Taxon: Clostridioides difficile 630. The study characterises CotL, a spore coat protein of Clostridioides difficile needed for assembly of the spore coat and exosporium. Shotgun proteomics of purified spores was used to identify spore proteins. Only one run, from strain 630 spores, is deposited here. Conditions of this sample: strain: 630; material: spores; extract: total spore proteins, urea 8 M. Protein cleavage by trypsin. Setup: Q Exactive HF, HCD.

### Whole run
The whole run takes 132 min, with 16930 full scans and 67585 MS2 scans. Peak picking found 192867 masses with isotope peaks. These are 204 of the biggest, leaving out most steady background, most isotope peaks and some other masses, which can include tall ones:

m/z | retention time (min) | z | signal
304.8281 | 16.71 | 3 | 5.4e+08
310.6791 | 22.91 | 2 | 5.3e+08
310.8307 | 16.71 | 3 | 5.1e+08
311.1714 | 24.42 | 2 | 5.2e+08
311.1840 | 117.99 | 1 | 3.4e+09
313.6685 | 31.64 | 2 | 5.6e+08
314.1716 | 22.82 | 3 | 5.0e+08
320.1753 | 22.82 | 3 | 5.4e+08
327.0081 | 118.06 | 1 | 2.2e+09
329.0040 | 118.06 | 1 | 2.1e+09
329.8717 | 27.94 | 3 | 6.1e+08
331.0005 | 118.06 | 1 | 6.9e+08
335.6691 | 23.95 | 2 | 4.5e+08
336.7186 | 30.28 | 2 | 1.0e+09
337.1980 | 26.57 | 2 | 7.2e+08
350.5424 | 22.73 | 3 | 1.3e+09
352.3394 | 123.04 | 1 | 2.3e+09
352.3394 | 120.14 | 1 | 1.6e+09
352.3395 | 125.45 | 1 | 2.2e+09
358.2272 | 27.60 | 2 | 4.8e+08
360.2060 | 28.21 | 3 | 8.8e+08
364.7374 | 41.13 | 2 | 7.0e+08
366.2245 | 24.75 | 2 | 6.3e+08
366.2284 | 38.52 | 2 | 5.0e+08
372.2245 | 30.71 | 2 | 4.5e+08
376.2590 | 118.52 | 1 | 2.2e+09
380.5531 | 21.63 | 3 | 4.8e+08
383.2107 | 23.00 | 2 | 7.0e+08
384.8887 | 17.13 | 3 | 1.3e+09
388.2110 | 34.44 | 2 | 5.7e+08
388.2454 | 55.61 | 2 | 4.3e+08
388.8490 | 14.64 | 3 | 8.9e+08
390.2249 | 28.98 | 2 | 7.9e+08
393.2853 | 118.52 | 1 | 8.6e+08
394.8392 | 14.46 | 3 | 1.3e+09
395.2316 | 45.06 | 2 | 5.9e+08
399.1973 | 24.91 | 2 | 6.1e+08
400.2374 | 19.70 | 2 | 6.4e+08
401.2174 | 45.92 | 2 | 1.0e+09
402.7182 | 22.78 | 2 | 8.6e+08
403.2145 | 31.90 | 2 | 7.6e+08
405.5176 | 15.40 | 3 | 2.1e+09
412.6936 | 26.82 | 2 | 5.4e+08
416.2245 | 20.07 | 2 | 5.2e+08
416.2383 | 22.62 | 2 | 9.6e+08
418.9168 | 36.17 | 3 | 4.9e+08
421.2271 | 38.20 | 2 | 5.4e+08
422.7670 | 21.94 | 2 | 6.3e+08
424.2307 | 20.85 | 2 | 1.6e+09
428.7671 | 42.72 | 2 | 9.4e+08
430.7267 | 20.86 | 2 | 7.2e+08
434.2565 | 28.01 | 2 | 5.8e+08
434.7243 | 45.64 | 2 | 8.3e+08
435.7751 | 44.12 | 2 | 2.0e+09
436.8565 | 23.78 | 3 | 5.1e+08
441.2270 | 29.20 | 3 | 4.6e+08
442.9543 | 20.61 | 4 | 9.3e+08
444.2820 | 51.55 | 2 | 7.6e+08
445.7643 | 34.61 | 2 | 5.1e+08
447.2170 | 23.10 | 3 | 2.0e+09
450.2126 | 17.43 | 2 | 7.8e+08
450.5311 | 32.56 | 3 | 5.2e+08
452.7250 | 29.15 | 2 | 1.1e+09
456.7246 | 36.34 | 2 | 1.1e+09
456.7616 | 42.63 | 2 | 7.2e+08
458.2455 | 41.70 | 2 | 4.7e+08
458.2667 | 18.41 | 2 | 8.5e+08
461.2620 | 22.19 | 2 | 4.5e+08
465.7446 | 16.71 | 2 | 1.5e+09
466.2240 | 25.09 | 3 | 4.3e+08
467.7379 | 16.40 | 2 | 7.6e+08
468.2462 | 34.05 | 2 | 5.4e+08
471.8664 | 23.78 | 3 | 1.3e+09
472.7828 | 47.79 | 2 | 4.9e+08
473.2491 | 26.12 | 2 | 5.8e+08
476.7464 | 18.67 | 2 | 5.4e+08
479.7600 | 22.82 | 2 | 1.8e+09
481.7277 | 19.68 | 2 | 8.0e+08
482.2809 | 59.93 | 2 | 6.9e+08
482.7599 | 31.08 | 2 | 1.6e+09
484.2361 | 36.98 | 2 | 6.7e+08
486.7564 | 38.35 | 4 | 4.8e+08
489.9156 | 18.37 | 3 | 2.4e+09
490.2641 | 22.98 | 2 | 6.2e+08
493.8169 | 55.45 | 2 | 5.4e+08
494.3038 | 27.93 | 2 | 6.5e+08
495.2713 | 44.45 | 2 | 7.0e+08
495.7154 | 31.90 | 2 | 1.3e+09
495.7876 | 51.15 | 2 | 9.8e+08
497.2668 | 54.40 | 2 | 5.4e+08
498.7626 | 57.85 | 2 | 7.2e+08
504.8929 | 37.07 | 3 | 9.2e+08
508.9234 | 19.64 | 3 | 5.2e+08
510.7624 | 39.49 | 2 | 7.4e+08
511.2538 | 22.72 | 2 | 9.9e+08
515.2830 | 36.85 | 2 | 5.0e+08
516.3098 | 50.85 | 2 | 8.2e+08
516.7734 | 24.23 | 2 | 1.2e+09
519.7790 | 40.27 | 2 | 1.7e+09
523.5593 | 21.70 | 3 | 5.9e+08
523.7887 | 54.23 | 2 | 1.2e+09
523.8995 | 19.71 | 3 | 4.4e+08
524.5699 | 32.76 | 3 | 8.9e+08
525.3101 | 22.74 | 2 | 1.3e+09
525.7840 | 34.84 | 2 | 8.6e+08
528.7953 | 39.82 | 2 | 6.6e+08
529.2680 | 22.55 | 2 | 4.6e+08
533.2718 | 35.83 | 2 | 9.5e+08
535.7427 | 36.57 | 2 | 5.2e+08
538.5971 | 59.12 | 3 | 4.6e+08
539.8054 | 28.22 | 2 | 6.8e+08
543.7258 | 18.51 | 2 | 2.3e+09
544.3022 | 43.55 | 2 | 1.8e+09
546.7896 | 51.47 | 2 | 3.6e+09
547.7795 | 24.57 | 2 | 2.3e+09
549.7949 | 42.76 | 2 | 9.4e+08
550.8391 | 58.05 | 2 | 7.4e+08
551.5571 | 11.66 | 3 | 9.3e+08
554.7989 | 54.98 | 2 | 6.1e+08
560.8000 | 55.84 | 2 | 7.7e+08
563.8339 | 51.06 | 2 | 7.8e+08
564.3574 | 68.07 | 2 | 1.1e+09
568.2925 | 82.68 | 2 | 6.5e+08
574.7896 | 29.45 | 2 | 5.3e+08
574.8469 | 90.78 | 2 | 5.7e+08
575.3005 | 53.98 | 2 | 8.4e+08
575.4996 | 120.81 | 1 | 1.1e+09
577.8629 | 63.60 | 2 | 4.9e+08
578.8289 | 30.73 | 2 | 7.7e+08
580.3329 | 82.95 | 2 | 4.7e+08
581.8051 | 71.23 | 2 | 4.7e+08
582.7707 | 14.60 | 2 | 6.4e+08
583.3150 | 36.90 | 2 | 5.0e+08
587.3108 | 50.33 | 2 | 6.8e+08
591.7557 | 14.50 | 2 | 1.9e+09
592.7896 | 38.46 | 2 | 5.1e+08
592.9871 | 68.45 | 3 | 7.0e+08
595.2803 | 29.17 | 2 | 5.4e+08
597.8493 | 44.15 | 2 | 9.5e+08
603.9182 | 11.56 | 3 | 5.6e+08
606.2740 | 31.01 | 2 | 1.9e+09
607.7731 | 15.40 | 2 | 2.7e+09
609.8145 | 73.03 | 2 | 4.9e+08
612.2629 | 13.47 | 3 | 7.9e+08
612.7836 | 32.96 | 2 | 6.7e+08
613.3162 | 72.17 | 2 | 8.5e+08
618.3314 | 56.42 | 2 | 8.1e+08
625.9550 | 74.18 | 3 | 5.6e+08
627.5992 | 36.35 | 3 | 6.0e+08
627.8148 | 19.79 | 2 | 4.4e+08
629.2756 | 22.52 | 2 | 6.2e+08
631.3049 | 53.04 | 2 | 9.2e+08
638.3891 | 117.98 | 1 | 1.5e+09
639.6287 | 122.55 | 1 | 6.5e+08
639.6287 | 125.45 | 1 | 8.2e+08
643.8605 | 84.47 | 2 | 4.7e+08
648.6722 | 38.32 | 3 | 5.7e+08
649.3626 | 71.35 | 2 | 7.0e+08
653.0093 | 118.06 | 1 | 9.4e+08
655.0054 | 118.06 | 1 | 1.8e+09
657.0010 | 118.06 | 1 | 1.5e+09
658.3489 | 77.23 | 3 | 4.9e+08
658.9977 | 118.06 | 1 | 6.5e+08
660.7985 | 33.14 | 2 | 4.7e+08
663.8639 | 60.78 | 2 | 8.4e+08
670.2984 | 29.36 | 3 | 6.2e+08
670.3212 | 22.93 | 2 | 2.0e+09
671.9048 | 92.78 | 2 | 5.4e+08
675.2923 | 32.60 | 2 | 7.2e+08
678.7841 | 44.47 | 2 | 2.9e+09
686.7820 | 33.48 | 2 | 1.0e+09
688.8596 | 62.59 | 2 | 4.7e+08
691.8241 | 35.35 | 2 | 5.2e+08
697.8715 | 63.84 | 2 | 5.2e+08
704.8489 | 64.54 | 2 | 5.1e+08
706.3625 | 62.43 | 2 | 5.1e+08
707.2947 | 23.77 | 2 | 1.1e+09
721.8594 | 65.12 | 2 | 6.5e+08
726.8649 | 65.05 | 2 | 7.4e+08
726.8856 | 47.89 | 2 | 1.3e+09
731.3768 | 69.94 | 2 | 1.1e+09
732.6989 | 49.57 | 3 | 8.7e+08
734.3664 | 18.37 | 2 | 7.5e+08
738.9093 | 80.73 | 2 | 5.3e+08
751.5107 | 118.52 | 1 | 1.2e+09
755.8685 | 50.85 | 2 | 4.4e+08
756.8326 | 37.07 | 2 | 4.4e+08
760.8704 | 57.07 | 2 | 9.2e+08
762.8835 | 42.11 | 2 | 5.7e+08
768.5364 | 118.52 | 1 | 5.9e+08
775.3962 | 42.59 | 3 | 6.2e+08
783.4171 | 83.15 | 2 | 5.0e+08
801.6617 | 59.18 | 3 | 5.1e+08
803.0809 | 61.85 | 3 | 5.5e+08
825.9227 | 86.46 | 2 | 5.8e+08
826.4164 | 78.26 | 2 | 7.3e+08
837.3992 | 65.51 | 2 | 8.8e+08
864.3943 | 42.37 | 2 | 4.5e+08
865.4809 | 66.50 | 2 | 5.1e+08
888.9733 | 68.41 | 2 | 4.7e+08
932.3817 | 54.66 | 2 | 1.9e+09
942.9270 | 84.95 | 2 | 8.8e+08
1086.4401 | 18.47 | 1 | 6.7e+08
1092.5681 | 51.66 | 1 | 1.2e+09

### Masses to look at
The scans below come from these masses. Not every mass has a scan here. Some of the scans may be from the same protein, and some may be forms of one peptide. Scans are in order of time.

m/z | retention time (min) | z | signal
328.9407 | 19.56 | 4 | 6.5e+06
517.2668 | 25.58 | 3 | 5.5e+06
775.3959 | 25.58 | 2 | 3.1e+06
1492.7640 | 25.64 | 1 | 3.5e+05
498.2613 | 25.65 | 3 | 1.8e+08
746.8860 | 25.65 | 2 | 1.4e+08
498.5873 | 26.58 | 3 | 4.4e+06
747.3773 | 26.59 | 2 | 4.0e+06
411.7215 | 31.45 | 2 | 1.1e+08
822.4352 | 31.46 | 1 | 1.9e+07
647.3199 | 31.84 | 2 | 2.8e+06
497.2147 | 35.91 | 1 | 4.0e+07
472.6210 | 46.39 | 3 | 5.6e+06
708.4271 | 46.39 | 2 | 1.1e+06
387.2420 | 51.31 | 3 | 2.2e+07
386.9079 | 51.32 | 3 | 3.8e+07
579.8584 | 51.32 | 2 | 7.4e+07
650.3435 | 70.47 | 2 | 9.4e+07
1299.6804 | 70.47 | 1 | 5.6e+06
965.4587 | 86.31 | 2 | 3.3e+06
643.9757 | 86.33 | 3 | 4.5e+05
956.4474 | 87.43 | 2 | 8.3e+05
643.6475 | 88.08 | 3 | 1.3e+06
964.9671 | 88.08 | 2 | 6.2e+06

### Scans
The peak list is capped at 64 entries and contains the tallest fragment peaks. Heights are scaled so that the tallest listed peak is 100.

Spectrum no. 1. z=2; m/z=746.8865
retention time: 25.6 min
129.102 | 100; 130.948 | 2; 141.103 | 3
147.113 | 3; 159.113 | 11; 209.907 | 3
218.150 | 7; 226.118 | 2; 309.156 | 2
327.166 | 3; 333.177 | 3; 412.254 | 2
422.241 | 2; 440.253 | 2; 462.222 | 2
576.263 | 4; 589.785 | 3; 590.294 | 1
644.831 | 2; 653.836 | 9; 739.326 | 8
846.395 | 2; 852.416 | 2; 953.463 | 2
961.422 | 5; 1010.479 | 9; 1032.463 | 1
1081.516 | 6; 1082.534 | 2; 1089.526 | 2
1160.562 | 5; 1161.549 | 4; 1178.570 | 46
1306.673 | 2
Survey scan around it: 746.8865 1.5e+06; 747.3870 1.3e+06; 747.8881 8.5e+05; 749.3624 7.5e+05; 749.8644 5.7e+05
Marked peaks: y1 = 147.11; y2 = 218.15; y3 = 333.18; y4 = 462.22; y5 = 576.26; y6 = 739.33; y7 = 852.42; y8 = 953.46; y9 = 1010.48; y10 = 1081.52; y11 = 1178.57; y11^2+ = 589.79; y12 = 1306.67; y12^2+ = 653.84; b4 = 412.25; y1-H2O = 129.10; y11-H2O = 1160.56; y11-NH3 = 1161.55; y12-H2O^2+ = 644.83; a2 = 159.11; int. PAG = 226.12; int. PAGT = 327.17; int. PAGTI = 440.25
Plausible peptides:
  SVKPAGTIYNEDAK, probability 0.99
Protein: Electron transfer flavoprotein small subunit (etfB3, Q18AQ6)

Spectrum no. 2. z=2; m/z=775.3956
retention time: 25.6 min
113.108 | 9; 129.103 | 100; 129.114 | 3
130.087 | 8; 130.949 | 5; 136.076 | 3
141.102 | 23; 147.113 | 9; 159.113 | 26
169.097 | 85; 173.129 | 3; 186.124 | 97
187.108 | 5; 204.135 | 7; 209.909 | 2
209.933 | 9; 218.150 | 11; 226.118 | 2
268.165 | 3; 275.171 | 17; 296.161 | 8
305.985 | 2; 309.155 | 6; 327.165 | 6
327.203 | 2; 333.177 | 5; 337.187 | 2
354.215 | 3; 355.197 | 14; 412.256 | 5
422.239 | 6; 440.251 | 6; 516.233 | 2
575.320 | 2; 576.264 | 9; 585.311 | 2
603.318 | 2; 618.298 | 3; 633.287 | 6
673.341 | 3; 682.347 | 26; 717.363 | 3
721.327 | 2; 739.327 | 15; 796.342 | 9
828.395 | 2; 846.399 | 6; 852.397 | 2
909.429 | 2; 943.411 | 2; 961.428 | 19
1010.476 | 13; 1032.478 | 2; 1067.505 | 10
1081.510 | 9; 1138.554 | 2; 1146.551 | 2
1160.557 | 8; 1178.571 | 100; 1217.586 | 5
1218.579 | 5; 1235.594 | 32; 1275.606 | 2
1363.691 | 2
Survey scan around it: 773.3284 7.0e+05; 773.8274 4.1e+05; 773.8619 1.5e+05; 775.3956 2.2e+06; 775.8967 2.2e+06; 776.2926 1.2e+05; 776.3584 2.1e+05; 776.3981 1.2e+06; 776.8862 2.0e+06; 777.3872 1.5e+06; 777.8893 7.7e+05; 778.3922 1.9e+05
Against scan 1, the neutral mass is about 57.02 Da heavier. The peaks in common include scan 1's y1, y2, y3, y5, y6, y9, y10 and y11. Shifted by that mass, divided by the ion's charge: scan 1's y12 to 1363.69, y12^2+ to 682.35.
Marked peaks: y1 = 147.11; y2 = 218.15; y3 = 333.18; y5 = 576.26; y6 = 739.33; y9 = 1010.48; y10 = 1081.51; y11 = 1178.57; y12 = 1363.69; y12^2+ = 682.35; b2 = 187.11; y1-H2O = 129.10; y1-NH3 = 130.09; y11-H2O = 1160.56; y12-H2O^2+ = 673.34; b2-H2O = 169.10; b3-H2O = 354.22; b3-NH3 = 355.20; a2 = 159.11; int. PAG = 226.12; int. PAGT = 327.17; int. PAGTI = 440.25; int. PAGTIY = 603.32; immonium Y = 136.08
Plausible peptides:
  SVK(+57.02)PAGTIYNEDAK, probability 0.70
  another sequence or form, probability 0.30
Protein: Electron transfer flavoprotein small subunit (etfB3, Q18AQ6), if the peptide is right

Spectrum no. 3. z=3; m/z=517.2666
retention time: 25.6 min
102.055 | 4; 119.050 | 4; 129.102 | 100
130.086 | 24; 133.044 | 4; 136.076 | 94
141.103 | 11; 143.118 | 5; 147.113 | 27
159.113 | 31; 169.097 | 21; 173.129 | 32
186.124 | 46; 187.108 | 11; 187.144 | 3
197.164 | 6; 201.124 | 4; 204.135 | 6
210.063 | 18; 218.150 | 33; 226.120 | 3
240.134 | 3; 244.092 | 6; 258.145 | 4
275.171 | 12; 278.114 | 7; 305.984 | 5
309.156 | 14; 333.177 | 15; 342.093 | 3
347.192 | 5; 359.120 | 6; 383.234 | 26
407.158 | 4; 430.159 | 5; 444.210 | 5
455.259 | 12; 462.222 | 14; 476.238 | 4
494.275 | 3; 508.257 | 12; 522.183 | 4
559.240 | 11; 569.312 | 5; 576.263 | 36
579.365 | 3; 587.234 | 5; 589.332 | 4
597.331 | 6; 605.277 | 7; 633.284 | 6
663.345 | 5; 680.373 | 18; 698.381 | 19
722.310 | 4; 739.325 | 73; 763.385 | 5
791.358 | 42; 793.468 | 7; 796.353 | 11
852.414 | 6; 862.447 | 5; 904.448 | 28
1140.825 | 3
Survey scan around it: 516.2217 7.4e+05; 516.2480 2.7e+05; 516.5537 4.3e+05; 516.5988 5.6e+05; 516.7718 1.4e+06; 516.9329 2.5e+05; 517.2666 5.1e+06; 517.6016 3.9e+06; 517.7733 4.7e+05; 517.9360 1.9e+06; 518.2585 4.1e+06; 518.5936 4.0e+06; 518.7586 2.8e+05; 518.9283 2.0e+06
Compared with scan 1, the neutral mass is about 57.02 Da heavier. Recurring here: scan 1's y1, y2, y3, y4, y5, y6 and y7.
Marked peaks: y1 = 147.11; y2 = 218.15; y3 = 333.18; y4 = 462.22; y5 = 576.26; y6 = 739.33; y7 = 852.41; b2 = 187.11; b6 = 597.33; b7 = 698.38; y1-H2O = 129.10; y1-NH3 = 130.09; y2-NH3 = 201.12; y4-H2O = 444.21; y5-NH3 = 559.24; b2-H2O = 169.10; b7-H2O = 680.37; b8-H2O = 793.47; a2 = 159.11; int. PAG = 226.12; int. NE = 244.09; int. YN = 278.11; int. NED = 359.12; int. YNE = 407.16; int. NEDA = 430.16; int. YNED = 522.18; immonium E = 102.06; immonium Y = 136.08
Plausible peptides:
  SVK(+57.02)PAGTIYNEDAK, probability 0.50
  (+57.02)-SVKPAGTIYNEDAK, probability 0.20
  another sequence or form, probability 0.30
Protein: Electron transfer flavoprotein small subunit (etfB3, Q18AQ6), if the peptide is right

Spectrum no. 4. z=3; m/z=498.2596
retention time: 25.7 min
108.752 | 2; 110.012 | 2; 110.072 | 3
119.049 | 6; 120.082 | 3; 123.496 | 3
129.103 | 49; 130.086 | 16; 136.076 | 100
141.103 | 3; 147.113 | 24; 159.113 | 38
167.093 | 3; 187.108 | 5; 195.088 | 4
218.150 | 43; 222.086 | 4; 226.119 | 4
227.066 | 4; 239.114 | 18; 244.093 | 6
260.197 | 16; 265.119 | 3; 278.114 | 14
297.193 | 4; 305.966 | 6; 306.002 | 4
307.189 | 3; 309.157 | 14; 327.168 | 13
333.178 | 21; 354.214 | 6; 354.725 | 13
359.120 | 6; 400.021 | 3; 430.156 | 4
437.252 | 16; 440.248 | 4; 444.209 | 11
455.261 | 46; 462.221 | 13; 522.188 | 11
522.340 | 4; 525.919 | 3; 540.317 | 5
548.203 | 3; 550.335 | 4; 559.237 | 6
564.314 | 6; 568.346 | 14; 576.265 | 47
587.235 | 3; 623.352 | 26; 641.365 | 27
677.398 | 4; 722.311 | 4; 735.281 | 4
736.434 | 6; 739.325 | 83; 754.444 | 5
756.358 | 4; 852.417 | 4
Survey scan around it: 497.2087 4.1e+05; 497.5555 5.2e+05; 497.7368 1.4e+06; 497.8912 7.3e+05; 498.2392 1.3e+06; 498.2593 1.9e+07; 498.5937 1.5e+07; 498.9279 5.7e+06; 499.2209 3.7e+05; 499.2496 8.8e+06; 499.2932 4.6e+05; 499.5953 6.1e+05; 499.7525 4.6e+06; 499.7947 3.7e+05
The same neutral mass as scan 1, at another charge and at about the same time. The peaks in common include that scan's y1, y2, y3, y4, y5, y6 and y7.
Marked peaks: y1 = 147.11; y2 = 218.15; y3 = 333.18; y3^2+ = 167.09; y4 = 462.22; y5 = 576.27; y6 = 739.33; y7 = 852.42; b2 = 187.11; b6 = 540.32; b7 = 641.37; b8 = 754.44; y1-H2O = 129.10; y1-NH3 = 130.09; y4-H2O = 444.21; y5-NH3 = 559.24; y6-NH3 = 722.31; b3-H2O = 297.19; b7-H2O = 623.35; b8-H2O = 736.43; a2 = 159.11; int. PAG = 226.12; int. NE = 244.09; int. YN = 278.11; int. PAGT = 327.17; int. KPAG = 354.21; int. NED = 359.12; int. NEDA = 430.16; int. PAGTI = 440.25; int. YNED = 522.19; immonium Y = 136.08
Plausible peptides:
  SVKPAGTIYNEDAK, probability 0.99
Protein: Electron transfer flavoprotein small subunit (etfB3, Q18AQ6)

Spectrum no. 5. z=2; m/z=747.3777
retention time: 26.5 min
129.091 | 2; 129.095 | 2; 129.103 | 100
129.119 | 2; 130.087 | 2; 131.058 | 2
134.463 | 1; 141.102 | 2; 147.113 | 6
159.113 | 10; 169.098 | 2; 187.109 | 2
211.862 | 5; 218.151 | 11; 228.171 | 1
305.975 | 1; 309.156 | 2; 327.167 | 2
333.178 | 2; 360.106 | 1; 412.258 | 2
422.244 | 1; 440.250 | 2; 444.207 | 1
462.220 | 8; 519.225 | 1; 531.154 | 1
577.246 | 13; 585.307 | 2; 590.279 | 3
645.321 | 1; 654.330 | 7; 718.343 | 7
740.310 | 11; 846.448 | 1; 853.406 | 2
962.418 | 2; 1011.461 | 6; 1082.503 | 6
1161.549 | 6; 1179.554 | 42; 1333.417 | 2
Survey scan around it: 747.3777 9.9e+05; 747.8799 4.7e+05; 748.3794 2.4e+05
Relative to scan 1, this peptide measures about 0.98 Da heavier. The peaks in common include that scan's b4, y1, y2, y3 and y4. Moved by the same mass: that scan's y5 to 577.25, y6 to 740.31, y7 to 853.41, y9 to 1011.46, y10 to 1082.50.
Marked peaks: y1 = 147.11; y2 = 218.15; y3 = 333.18; y4 = 462.22; y5 = 577.25; y6 = 740.31; y7 = 853.41; y9 = 1011.46; y10 = 1082.50; y11 = 1179.55; y11^2+ = 590.28; y12^2+ = 654.33; b2 = 187.11; b4 = 412.26; y1-H2O = 129.10; y1-NH3 = 130.09; y4-H2O = 444.21; y11-H2O = 1161.55; y12-H2O^2+ = 645.32; b2-H2O = 169.10; a2 = 159.11; int. VK = 228.17; int. PAGT = 327.17; int. N(+0.98)ED = 360.11; int. PAGTI = 440.25
Plausible peptides:
  SVKPAGTIYN(+0.98)EDAK, probability 0.99
Protein: Electron transfer flavoprotein small subunit (etfB3, Q18AQ6)

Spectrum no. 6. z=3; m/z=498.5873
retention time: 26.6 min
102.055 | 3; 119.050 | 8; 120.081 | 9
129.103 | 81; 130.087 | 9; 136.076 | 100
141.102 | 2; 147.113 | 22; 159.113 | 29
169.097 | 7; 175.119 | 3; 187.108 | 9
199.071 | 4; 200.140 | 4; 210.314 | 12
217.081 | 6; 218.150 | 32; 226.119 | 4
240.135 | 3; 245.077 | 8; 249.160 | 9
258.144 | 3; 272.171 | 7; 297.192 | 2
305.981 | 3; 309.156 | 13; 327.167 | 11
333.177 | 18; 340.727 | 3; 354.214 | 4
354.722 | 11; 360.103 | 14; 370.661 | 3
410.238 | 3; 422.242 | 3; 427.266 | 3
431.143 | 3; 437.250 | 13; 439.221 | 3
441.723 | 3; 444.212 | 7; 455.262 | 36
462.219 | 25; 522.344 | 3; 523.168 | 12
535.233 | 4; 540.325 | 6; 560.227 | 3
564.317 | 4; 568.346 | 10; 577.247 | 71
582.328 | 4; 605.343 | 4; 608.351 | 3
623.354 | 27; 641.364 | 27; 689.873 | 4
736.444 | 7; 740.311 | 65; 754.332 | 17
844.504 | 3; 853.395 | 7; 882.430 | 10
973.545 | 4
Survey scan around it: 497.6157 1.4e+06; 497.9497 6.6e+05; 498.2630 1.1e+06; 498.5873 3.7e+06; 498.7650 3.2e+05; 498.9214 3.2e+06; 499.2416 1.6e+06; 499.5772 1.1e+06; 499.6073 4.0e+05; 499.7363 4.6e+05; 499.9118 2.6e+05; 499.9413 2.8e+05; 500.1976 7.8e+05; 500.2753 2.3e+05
The same neutral mass as scan 5, in a different charge state and at about the same time. The peaks in common include that scan's b2, y1, y2, y3, y4, y5, y6 and y7.
Marked peaks: y1 = 147.11; y2 = 218.15; y3 = 333.18; y4 = 462.22; y5 = 577.25; y6 = 740.31; y6^2+ = 370.66; y7 = 853.40; b2 = 187.11; b7 = 641.36; y1-H2O = 129.10; y1-NH3 = 130.09; y2-H2O = 200.14; y4-H2O = 444.21; y5-NH3 = 560.23; b2-H2O = 169.10; b3-H2O = 297.19; b7-H2O = 623.35; b8-H2O = 736.44; a2 = 159.11; int. N(+0.98)E-CO = 217.08; int. PAG = 226.12; int. N(+0.98)E = 245.08; int. PAGT = 327.17; int. KPAG = 354.21; int. N(+0.98)ED = 360.10; int. N(+0.98)EDA = 431.14; int. YN(+0.98)ED = 523.17; immonium E = 102.06; immonium Y = 136.08
Plausible peptides:
  SVKPAGTIYN(+0.98)EDAK, probability 0.99
Protein: Electron transfer flavoprotein small subunit (etfB3, Q18AQ6)

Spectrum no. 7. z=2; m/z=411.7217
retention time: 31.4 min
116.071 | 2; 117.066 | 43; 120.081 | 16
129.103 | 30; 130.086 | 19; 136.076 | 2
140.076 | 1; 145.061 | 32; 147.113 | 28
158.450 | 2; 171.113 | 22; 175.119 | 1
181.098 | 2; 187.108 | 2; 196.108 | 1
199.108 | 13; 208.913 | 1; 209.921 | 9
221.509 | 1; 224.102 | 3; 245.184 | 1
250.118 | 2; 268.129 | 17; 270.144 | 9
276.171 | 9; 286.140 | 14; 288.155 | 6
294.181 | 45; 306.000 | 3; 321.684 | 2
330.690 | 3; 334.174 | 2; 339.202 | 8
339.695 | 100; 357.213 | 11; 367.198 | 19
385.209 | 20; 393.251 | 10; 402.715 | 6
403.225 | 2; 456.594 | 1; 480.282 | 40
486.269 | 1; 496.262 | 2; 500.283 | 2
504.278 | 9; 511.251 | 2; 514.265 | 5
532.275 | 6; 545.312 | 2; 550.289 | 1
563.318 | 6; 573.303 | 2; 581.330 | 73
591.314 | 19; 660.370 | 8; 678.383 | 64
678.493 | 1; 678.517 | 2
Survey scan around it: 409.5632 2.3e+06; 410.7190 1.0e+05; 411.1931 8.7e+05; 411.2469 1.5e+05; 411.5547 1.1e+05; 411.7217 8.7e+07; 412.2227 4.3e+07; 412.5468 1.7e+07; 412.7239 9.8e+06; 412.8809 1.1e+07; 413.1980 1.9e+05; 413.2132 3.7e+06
Marked peaks: y1 = 147.11; y2 = 294.18; y3 = 393.25; y4 = 480.28; y5 = 581.33; y6 = 678.38; y6^2+ = 339.70; b2 = 145.06; y1-H2O = 129.10; y1-NH3 = 130.09; y2-H2O = 276.17; y5-H2O = 563.32; y6-H2O = 660.37; y6-H2O^2+ = 330.69; b3-H2O = 224.10; b6-H2O = 511.25; a2 = 117.07; p-H2O^2+ = 402.72; int. PT-CO = 171.11; int. PT-H2O = 181.10; int. SV = 187.11; int. PT = 199.11; int. SPT-H2O = 268.13; int. TSV-H2O = 270.14; int. SPT = 286.14; int. TSV = 288.16; int. SVF = 334.17; int. PTSV = 385.21; int. PTSVF = 532.28; immonium F = 120.08
Plausible peptides:
  GSPTSVFK, probability 0.99
Protein: Electron transfer flavoprotein small subunit (etfB3, Q18AQ6)

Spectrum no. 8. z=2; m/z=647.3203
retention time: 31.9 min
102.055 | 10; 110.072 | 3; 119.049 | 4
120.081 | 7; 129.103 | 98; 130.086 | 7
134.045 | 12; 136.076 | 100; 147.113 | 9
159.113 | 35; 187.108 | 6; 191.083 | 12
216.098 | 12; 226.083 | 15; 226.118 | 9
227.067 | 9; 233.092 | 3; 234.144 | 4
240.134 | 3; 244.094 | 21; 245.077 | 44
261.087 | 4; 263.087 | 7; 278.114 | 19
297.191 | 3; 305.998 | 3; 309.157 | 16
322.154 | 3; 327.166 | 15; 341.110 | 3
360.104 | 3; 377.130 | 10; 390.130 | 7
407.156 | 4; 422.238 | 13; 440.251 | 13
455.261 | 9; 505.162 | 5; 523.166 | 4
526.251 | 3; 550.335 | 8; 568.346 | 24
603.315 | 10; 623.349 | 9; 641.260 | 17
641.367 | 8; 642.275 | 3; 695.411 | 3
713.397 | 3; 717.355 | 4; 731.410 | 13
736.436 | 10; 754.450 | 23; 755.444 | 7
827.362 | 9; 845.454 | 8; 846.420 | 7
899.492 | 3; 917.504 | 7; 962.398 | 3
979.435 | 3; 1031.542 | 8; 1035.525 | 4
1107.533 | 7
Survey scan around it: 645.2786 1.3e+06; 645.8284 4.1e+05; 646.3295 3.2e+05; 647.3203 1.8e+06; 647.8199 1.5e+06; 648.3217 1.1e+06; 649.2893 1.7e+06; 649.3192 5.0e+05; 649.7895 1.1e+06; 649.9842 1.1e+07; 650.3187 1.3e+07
Relative to scan 4, this peptide measures about 199.13 Da lighter. Recurring here: that scan's b2, b7 and b8. Moved by the same mass: that scan's y3 to 134.05 (y1 here), y4 to 263.09 (y2 here), y5 to 377.13 (y3 here).
Marked peaks: y1 = 134.05; y2 = 263.09; y3 = 377.13; y9 = 979.44; y10 = 1107.53; b2 = 187.11; b7 = 641.37; b8 = 754.45; b9 = 917.50; b10 = 1031.54; y2-H2O = 245.08; y3-NH3 = 360.10; y4-NH3 = 523.17; y9-NH3 = 962.40; b3-H2O = 297.19; b7-H2O = 623.35; b8-H2O = 736.44; b9-H2O = 899.49; a2 = 159.11; int. PAG = 226.12; int. PAGT = 327.17; int. YNE = 407.16; int. PAGTI = 440.25; int. PAGTIY = 603.32; immonium E = 102.06; immonium Y = 136.08
Plausible peptides:
  SVKPAGTIYNED, probability 0.99
Protein: Electron transfer flavoprotein small subunit (etfB3, Q18AQ6)

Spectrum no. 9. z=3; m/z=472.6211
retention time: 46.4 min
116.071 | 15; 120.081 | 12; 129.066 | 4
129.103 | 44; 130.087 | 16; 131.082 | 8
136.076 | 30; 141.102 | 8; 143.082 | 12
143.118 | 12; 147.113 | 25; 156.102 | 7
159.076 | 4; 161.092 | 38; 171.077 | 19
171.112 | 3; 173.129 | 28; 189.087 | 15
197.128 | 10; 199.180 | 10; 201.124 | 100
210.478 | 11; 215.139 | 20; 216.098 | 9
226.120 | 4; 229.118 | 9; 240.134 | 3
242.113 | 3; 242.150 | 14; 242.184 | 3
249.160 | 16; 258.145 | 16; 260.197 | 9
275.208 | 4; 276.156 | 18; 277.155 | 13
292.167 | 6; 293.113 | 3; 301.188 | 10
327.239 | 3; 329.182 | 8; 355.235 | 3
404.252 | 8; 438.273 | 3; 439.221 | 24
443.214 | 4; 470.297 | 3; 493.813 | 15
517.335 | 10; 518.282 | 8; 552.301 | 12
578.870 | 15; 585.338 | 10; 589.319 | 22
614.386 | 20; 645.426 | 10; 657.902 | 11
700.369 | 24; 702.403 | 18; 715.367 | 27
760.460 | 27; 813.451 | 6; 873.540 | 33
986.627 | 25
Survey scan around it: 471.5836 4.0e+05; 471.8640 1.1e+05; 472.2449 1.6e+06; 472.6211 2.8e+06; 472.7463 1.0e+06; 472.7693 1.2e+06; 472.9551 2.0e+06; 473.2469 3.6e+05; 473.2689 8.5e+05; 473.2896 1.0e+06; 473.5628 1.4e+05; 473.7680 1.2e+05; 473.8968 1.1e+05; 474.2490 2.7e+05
Marked peaks: y1 = 147.11; y2 = 276.16; y3 = 404.25; y4 = 517.34; y5 = 645.43; y6 = 760.46; y7 = 873.54; y8 = 986.63; y8^2+ = 493.81; y10^2+ = 578.87; y11^2+ = 614.39; y12^2+ = 657.90; b2 = 189.09; y1-H2O = 129.10; y1-NH3 = 130.09; y2-H2O = 258.15; b2-H2O = 171.08; b3-H2O = 242.11; a2 = 161.09; int. SAG = 216.10; int. AGI = 242.15; int. SAGI = 329.18; int. AGII = 355.24; int. IIDK = 470.30
Plausible peptides:
  TSAGIIIDKLKEK, probability 0.99
Protein: Electron transfer flavoprotein small subunit (etfB3, Q18AQ6)

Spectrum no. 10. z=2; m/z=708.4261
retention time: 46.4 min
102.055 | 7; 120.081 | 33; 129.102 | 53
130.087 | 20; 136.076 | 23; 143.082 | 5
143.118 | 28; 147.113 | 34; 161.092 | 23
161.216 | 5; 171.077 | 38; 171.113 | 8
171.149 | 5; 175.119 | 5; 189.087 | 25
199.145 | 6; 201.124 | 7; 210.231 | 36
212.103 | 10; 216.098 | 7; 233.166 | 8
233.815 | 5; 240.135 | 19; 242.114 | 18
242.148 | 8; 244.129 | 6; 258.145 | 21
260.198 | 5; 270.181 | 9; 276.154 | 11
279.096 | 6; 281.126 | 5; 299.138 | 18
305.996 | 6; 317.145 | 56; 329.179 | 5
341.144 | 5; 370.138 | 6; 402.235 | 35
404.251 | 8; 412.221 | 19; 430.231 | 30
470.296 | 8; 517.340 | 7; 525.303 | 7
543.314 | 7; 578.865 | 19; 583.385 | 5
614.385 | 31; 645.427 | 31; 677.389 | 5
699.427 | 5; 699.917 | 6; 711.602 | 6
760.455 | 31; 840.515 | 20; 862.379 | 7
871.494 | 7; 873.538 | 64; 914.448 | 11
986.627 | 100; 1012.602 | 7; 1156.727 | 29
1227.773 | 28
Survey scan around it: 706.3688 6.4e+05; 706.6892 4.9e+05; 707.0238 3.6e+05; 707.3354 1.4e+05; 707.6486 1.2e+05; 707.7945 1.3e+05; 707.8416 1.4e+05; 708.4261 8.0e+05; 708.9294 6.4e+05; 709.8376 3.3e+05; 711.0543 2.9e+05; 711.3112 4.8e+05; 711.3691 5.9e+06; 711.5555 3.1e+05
Same neutral mass as scan 9, at another charge and at about the same time. The peaks in common include that scan's y3, y4, y5, y6, y7, y8, y10^2+ and y11^2+.
Marked peaks: y1 = 147.11; y2 = 276.15; y3 = 404.25; y4 = 517.34; y5 = 645.43; y6 = 760.46; y7 = 873.54; y8 = 986.63; y10 = 1156.73; y10^2+ = 578.87; y11 = 1227.77; y11^2+ = 614.39; b2 = 189.09; b4 = 317.15; b5 = 430.23; b6 = 543.31; b10 = 1012.60; y1-H2O = 129.10; y1-NH3 = 130.09; y2-H2O = 258.15; b2-H2O = 171.08; b3-H2O = 242.11; b4-H2O = 299.14; b5-H2O = 412.22; b6-H2O = 525.30; a2 = 161.09; a5 = 402.24; p-H2O^2+ = 699.43; p-NH3^2+ = 699.92; int. GI-CO = 143.12; int. GI = 171.11; int. SAG = 216.10; int. AGI = 242.15; int. DK = 244.13; int. SAGI = 329.18; int. IIDK = 470.30; immonium E = 102.06
Plausible peptides:
  TSAGIIIDKLKEK, probability 0.99
Protein: Electron transfer flavoprotein small subunit (etfB3, Q18AQ6)

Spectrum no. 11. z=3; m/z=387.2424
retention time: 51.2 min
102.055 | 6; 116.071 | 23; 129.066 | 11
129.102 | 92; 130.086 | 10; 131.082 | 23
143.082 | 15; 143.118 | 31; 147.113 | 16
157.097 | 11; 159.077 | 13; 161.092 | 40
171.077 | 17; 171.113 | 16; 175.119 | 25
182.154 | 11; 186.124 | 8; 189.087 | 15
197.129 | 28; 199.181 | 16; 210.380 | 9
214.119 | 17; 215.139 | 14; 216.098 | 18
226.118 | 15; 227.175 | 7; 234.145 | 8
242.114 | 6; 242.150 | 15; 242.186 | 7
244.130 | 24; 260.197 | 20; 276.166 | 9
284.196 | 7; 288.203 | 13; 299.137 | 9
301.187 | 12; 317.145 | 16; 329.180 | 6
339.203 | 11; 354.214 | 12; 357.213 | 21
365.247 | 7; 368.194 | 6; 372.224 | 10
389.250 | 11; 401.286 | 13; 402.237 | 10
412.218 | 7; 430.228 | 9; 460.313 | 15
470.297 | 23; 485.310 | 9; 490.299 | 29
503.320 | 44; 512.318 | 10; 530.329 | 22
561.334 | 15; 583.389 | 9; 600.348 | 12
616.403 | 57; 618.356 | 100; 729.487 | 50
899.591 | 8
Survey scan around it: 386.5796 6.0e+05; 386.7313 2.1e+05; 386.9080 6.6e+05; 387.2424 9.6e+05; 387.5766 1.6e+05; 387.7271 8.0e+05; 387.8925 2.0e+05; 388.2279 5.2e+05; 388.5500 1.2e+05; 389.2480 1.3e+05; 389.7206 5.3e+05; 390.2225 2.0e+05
Marked peaks: y1 = 147.11; y2 = 260.20; y4 = 503.32; y5 = 616.40; y6 = 729.49; y6^2+ = 365.25; y8 = 899.59; b2 = 189.09; b4 = 317.15; b5 = 430.23; y1-H2O = 129.10; y1-NH3 = 130.09; y2-H2O = 242.19; y4-H2O = 485.31; b2-H2O = 171.08; b3-H2O = 242.11; b4-H2O = 299.14; b5-H2O = 412.22; a2 = 161.09; a5 = 402.24; int. SAG = 216.10; int. AGI = 242.15; int. GII = 284.20; int. SAGI = 329.18; int. IDK = 357.21; int. IIDK = 470.30
Plausible peptides:
  TSAGIIIDKLK picked at isotope +1, probability 0.99
Protein: Electron transfer flavoprotein small subunit (etfB3, Q18AQ6)

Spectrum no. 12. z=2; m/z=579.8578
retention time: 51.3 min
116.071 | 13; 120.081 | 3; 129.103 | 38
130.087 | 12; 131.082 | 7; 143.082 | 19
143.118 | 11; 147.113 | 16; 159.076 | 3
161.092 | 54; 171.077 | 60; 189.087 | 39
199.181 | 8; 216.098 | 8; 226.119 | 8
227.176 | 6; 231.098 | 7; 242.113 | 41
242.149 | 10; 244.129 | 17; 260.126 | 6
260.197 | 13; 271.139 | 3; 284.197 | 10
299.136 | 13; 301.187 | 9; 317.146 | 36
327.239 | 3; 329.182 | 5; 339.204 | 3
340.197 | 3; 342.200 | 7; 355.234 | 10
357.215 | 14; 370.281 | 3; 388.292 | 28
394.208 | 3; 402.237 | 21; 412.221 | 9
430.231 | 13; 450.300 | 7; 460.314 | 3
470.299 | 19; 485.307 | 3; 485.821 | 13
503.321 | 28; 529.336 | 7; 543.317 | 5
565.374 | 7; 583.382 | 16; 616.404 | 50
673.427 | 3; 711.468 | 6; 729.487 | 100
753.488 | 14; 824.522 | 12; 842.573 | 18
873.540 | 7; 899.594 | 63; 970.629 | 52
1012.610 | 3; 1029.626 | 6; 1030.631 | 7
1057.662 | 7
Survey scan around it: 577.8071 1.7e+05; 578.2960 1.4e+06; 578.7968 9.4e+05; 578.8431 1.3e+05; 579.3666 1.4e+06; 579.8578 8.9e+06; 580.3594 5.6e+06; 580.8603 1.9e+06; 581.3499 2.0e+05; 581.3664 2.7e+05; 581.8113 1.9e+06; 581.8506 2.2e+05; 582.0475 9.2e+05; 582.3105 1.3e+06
Compared with scan 10, the neutral mass is about 257.14 Da lighter. Shared peaks include that scan's b2, b4, b5, b6, b10 and y1. Moved by the same mass: that scan's y4 to 260.20 (y2 here), y5 to 388.29 (y3 here), y6 to 503.32 (y4 here), y7 to 616.40 (y5 here), y8 to 729.49 (y6 here).
Marked peaks: y1 = 147.11; y2 = 260.20; y3 = 388.29; y4 = 503.32; y5 = 616.40; y6 = 729.49; y7 = 842.57; y8 = 899.59; y8^2+ = 450.30; y9 = 970.63; y9^2+ = 485.82; y10 = 1057.66; y10^2+ = 529.34; b2 = 189.09; b3 = 260.13; b4 = 317.15; b5 = 430.23; b6 = 543.32; b10 = 1012.61; y1-H2O = 129.10; y1-NH3 = 130.09; y3-H2O = 370.28; y4-H2O = 485.31; b2-H2O = 171.08; b3-H2O = 242.11; b4-H2O = 299.14; b5-H2O = 412.22; a2 = 161.09; a5 = 402.24; int. SA-CO = 131.08; int. SA = 159.08; int. II-CO = 199.18; int. SAG = 216.10; int. II = 227.18; int. AGI = 242.15; int. DK = 244.13; int. GII = 284.20; int. SAGI = 329.18; int. IID = 342.20; int. AGII = 355.23; int. IDK = 357.22; int. IIDK = 470.30
Plausible peptides:
  TSAGIIIDKLK, probability 0.99
Protein: Electron transfer flavoprotein small subunit (etfB3, Q18AQ6)

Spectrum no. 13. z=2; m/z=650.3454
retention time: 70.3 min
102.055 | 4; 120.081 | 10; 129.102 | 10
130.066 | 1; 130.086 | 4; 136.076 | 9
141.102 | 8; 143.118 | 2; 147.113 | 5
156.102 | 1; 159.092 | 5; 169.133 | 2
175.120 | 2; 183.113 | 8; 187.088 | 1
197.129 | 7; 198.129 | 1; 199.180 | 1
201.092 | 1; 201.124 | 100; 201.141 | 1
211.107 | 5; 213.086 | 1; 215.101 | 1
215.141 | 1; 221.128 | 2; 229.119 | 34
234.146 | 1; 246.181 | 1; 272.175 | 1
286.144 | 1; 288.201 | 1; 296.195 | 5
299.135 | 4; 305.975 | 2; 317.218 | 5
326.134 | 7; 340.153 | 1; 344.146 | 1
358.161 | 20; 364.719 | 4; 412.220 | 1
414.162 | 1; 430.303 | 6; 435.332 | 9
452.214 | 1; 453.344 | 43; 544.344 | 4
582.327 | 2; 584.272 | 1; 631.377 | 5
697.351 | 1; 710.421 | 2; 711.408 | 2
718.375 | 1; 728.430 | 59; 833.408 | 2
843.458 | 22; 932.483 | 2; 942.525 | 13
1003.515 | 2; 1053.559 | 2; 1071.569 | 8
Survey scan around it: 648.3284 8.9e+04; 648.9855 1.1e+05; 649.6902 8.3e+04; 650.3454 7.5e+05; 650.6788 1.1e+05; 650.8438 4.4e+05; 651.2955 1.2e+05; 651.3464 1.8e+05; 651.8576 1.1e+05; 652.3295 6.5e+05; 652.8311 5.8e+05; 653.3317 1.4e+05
Marked peaks: y1 = 147.11; y3 = 317.22; y4 = 430.30; y5 = 544.34; y6 = 631.38; y7 = 728.43; y7^2+ = 364.72; y8 = 843.46; y9 = 942.53; y10 = 1071.57; b2 = 229.12; b3 = 358.16; y1-H2O = 129.10; y1-NH3 = 130.09; y7-H2O = 710.42; y7-NH3 = 711.41; y10-H2O = 1053.56; b2-H2O = 211.11; b3-H2O = 340.15; a2 = 201.12; int. DP = 213.09; int. VD = 215.10; int. PSN = 299.14; int. EVD-H2O = 326.13; int. EVD = 344.15; int. PSNL = 412.22; int. DPSN = 414.16; int. PSNLGL = 582.33; immonium E = 102.06
Plausible peptides:
  DIEVDPSNLGLK, probability 0.99
Protein: Electron transfer flavoprotein small subunit (etfB3, Q18AQ6)

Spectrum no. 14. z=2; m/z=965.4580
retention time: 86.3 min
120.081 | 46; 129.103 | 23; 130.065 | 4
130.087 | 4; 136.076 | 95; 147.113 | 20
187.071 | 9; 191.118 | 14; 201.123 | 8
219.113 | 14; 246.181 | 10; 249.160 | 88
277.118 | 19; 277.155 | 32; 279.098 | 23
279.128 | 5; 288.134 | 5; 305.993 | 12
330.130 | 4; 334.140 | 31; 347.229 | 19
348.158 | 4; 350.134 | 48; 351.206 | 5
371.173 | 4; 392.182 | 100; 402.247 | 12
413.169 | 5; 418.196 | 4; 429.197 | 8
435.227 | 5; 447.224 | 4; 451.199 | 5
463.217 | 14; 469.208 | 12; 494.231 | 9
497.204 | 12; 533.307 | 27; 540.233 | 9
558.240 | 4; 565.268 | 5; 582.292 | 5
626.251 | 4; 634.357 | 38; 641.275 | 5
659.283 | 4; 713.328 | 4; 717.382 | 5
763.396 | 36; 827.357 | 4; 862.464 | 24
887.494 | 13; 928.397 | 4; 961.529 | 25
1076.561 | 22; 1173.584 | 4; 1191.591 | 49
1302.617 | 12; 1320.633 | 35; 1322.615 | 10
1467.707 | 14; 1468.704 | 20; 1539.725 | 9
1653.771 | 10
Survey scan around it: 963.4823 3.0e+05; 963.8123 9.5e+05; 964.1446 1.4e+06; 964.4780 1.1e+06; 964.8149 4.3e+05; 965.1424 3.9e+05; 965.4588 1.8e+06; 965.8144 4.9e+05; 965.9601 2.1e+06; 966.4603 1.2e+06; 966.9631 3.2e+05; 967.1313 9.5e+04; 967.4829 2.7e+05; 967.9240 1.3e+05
Marked peaks: y1 = 147.11; y2 = 246.18; y3 = 347.23; y4 = 533.31; y5 = 634.36; y6 = 763.40; y7 = 862.46; y8 = 961.53; y9 = 1076.56; y10 = 1191.59; y11 = 1320.63; y12 = 1467.71; y14 = 1653.77; b2 = 277.16; b3 = 392.18; b4 = 463.22; y1-H2O = 129.10; y1-NH3 = 130.09; y10-H2O = 1173.58; y11-H2O = 1302.62; a2 = 249.16; a4 = 435.23; int. DA = 187.07; int. AF-CO = 191.12; int. TV = 201.12; int. AF = 219.11; int. FE = 277.12; int. YD = 279.10; int. TW = 288.13; int. N(+0.98)DV = 330.13; int. DAF = 334.14; int. AFE = 348.16; int. YDA = 350.13; int. N(+0.98)DVV = 429.20; int. YDAF = 497.20; immonium F = 120.08; immonium Y = 136.08; y12 M+1 = 1468.70
Plausible peptides:
  IYDAFEN(+0.98)DVVETWTVK, probability 0.99
Protein: Electron transfer flavoprotein small subunit (etfB3, Q18AQ6)

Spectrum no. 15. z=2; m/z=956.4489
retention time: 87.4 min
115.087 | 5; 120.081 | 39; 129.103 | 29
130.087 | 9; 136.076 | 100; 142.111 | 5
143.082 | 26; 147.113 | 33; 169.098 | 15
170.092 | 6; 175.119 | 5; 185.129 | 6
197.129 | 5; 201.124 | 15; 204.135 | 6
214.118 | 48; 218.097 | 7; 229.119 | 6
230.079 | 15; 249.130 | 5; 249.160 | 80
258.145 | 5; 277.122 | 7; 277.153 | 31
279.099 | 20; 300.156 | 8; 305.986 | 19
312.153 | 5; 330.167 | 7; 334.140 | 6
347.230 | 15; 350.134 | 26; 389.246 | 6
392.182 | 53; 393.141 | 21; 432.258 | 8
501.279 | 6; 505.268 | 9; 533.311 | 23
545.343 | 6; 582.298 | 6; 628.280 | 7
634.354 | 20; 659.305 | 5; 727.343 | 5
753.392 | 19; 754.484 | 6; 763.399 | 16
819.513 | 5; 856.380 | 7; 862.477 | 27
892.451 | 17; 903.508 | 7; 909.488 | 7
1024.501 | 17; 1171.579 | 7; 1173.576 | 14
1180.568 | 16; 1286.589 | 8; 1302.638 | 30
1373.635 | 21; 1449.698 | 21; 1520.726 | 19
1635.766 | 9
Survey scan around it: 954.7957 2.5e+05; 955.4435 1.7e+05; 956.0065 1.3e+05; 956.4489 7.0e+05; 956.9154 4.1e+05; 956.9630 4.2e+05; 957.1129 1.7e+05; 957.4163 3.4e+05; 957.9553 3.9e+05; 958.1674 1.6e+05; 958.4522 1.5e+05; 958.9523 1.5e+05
Relative to scan 14, the neutral mass is about 18.02 Da lighter. Recurring here: that scan's b2, b3, y1, y3, y4, y5, y6 and y7. Moved by the same mass: scan 14's y10 to 1173.58, y11 to 1302.64, y12 to 1449.70, y14 to 1635.77.
Marked peaks: y1 = 147.11; y3 = 347.23; y4 = 533.31; y5 = 634.35; y6 = 763.40; y7 = 862.48; y10 = 1173.58; y11 = 1302.64; y12 = 1449.70; y13 = 1520.73; y14 = 1635.77; b2 = 277.15; b3 = 392.18; y1-H2O = 129.10; y1-NH3 = 130.09; a2 = 249.16; int. TV = 201.12; int. VE = 229.12; int. YD = 279.10; int. VET = 330.17; int. DAF = 334.14; int. YDA = 350.13; immonium F = 120.08; immonium Y = 136.08
Plausible peptides:
  IYDAFEN(-17.03)DVVETWTVK, probability 0.70
  another sequence or form, probability 0.30
Protein: Electron transfer flavoprotein small subunit (etfB3, Q18AQ6), if the peptide is right

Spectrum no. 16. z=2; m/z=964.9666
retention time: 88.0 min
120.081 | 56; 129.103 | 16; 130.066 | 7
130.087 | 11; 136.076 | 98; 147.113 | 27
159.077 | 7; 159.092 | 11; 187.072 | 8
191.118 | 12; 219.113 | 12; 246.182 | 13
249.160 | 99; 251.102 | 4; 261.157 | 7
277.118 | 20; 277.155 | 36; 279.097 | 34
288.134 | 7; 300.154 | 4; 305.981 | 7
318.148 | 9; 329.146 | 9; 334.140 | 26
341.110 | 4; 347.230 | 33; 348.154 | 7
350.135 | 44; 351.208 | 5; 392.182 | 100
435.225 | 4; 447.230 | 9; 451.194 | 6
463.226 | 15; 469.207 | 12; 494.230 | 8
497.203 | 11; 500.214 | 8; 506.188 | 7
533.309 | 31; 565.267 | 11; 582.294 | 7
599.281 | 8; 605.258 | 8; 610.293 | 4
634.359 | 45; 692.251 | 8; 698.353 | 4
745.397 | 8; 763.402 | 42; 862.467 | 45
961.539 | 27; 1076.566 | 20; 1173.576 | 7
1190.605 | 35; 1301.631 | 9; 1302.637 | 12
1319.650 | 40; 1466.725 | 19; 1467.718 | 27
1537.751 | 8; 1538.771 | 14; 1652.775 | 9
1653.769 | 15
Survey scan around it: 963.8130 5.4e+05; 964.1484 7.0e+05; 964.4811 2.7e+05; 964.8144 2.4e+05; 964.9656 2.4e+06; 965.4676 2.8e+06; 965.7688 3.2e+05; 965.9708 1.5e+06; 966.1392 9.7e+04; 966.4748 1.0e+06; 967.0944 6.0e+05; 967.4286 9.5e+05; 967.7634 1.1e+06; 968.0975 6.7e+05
Compared with scan 14, the neutral mass is about 0.98 Da lighter. The peaks in common include that scan's y2, y3, y4, y5, y6, y7, y8 and y9. Moved by the same mass: scan 14's y10 to 1190.61, y11 to 1319.65, y12 to 1466.73, y14 to 1652.78.
Marked peaks: y1 = 147.11; y2 = 246.18; y3 = 347.23; y4 = 533.31; y5 = 634.36; y6 = 763.40; y7 = 862.47; y8 = 961.54; y9 = 1076.57; y10 = 1190.61; y11 = 1319.65; y12 = 1466.73; y13 = 1537.75; y14 = 1652.78; b2 = 277.16; b3 = 392.18; b4 = 463.23; b5 = 610.29; y1-H2O = 129.10; y1-NH3 = 130.09; y6-H2O = 745.40; y10-NH3 = 1173.58; y11-H2O = 1301.63; y11-NH3 = 1302.64; a2 = 249.16; a4 = 435.23; a5 = 582.29; int. DA-CO = 159.08; int. DA = 187.07; int. AF-CO = 191.12; int. AF = 219.11; int. YD-CO = 251.10; int. FE = 277.12; int. YD = 279.10; int. TW = 288.13; int. NDV = 329.15; int. DAF = 334.14; int. AFE = 348.15; int. YDA = 350.14; int. YDAF = 497.20; int. FEND = 506.19; immonium F = 120.08; immonium Y = 136.08; immonium W = 159.09; y12 M+1 = 1467.72; y14 M+1 = 1653.77
Plausible peptides:
  IYDAFENDVVETWTVK, probability 0.99
Protein: Electron transfer flavoprotein small subunit (etfB3, Q18AQ6)

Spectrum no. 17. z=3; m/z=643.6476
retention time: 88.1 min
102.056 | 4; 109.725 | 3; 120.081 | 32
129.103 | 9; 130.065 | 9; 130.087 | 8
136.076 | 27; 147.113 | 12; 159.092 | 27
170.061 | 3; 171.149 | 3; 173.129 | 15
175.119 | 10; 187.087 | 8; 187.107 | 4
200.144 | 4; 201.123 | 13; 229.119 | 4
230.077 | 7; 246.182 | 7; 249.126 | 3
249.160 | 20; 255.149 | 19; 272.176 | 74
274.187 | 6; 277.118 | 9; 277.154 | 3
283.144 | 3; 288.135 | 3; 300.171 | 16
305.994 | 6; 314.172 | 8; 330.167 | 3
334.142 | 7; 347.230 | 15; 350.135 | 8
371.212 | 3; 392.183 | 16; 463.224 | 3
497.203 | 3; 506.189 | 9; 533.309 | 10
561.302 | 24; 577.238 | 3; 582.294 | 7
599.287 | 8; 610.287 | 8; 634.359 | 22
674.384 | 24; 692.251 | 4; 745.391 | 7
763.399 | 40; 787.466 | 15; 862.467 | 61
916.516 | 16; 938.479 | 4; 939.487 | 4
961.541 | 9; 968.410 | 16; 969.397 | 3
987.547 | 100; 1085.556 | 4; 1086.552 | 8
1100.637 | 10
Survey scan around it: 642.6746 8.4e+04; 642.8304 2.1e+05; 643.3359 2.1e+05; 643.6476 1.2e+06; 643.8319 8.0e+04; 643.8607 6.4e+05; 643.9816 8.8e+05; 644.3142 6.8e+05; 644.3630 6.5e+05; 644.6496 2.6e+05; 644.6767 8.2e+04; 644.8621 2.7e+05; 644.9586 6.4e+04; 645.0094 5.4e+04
Same neutral mass as scan 16, at another charge and at about the same time. Shared peaks include that scan's y1, y2, y3, y4, y5, y6, y7 and y8.
Marked peaks: y1 = 147.11; y2 = 246.18; y3 = 347.23; y4 = 533.31; y5 = 634.36; y6 = 763.40; y7 = 862.47; y8 = 961.54; b2 = 277.15; b3 = 392.18; b4 = 463.22; b5 = 610.29; b8 = 968.41; y1-H2O = 129.10; y1-NH3 = 130.09; y6-H2O = 745.39; a2 = 249.16; a5 = 582.29; int. TV-CO = 173.13; int. TV = 201.12; int. VE = 229.12; int. ND = 230.08; int. FE-CO = 249.13; int. FE = 277.12; int. TW = 288.14; int. DVV = 314.17; int. VET = 330.17; int. DAF = 334.14; int. YDA = 350.14; int. YDAF = 497.20; int. FEND = 506.19; immonium E = 102.06; immonium F = 120.08; immonium Y = 136.08; immonium W = 159.09
Plausible peptides:
  IYDAFENDVVETWTVK, probability 0.99
Protein: Electron transfer flavoprotein small subunit (etfB3, Q18AQ6)

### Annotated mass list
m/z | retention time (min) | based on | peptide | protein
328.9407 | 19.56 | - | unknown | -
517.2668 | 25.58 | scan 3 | SVK(+57.02)PAGTIYNEDAK (uncertain) | etfB3, if the peptide is right
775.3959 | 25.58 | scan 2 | SVK(+57.02)PAGTIYNEDAK (uncertain) | etfB3, if the peptide is right
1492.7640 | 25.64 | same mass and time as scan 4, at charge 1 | SVKPAGTIYNEDAK | etfB3
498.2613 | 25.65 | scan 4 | SVKPAGTIYNEDAK | etfB3
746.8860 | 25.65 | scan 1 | SVKPAGTIYNEDAK | etfB3
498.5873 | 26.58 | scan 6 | SVKPAGTIYN(+0.98)EDAK | etfB3
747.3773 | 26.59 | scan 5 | SVKPAGTIYN(+0.98)EDAK | etfB3
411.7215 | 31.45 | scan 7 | GSPTSVFK | etfB3
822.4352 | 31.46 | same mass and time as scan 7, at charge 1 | GSPTSVFK | etfB3
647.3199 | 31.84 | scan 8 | SVKPAGTIYNED | etfB3
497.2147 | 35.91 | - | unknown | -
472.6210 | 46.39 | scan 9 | TSAGIIIDKLKEK | etfB3
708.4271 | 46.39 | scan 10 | TSAGIIIDKLKEK | etfB3
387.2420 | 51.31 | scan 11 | TSAGIIIDKLK picked at isotope +1 | etfB3
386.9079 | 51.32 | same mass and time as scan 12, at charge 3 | TSAGIIIDKLK | etfB3
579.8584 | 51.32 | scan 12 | TSAGIIIDKLK | etfB3
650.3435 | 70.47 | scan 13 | DIEVDPSNLGLK | etfB3
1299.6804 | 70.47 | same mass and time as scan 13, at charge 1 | DIEVDPSNLGLK | etfB3
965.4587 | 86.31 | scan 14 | IYDAFEN(+0.98)DVVETWTVK | etfB3
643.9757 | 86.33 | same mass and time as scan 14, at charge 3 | IYDAFEN(+0.98)DVVETWTVK | etfB3
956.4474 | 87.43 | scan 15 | IYDAFEN(-17.03)DVVETWTVK (uncertain) | etfB3, if the peptide is right
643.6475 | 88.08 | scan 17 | IYDAFENDVVETWTVK | etfB3
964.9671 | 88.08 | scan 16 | IYDAFENDVVETWTVK | etfB3

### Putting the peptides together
- Scans 1, 4, 5, 6, 7, 8, 9, 10, 11, 12, 13, 14, 16 and 17: 7 peptides of Electron transfer flavoprotein small subunit (etfB3, Q18AQ6). These scans cover residues 191-226 and 231-257 of its 260 residues. Scans 2, 3 and 15 may belong here too.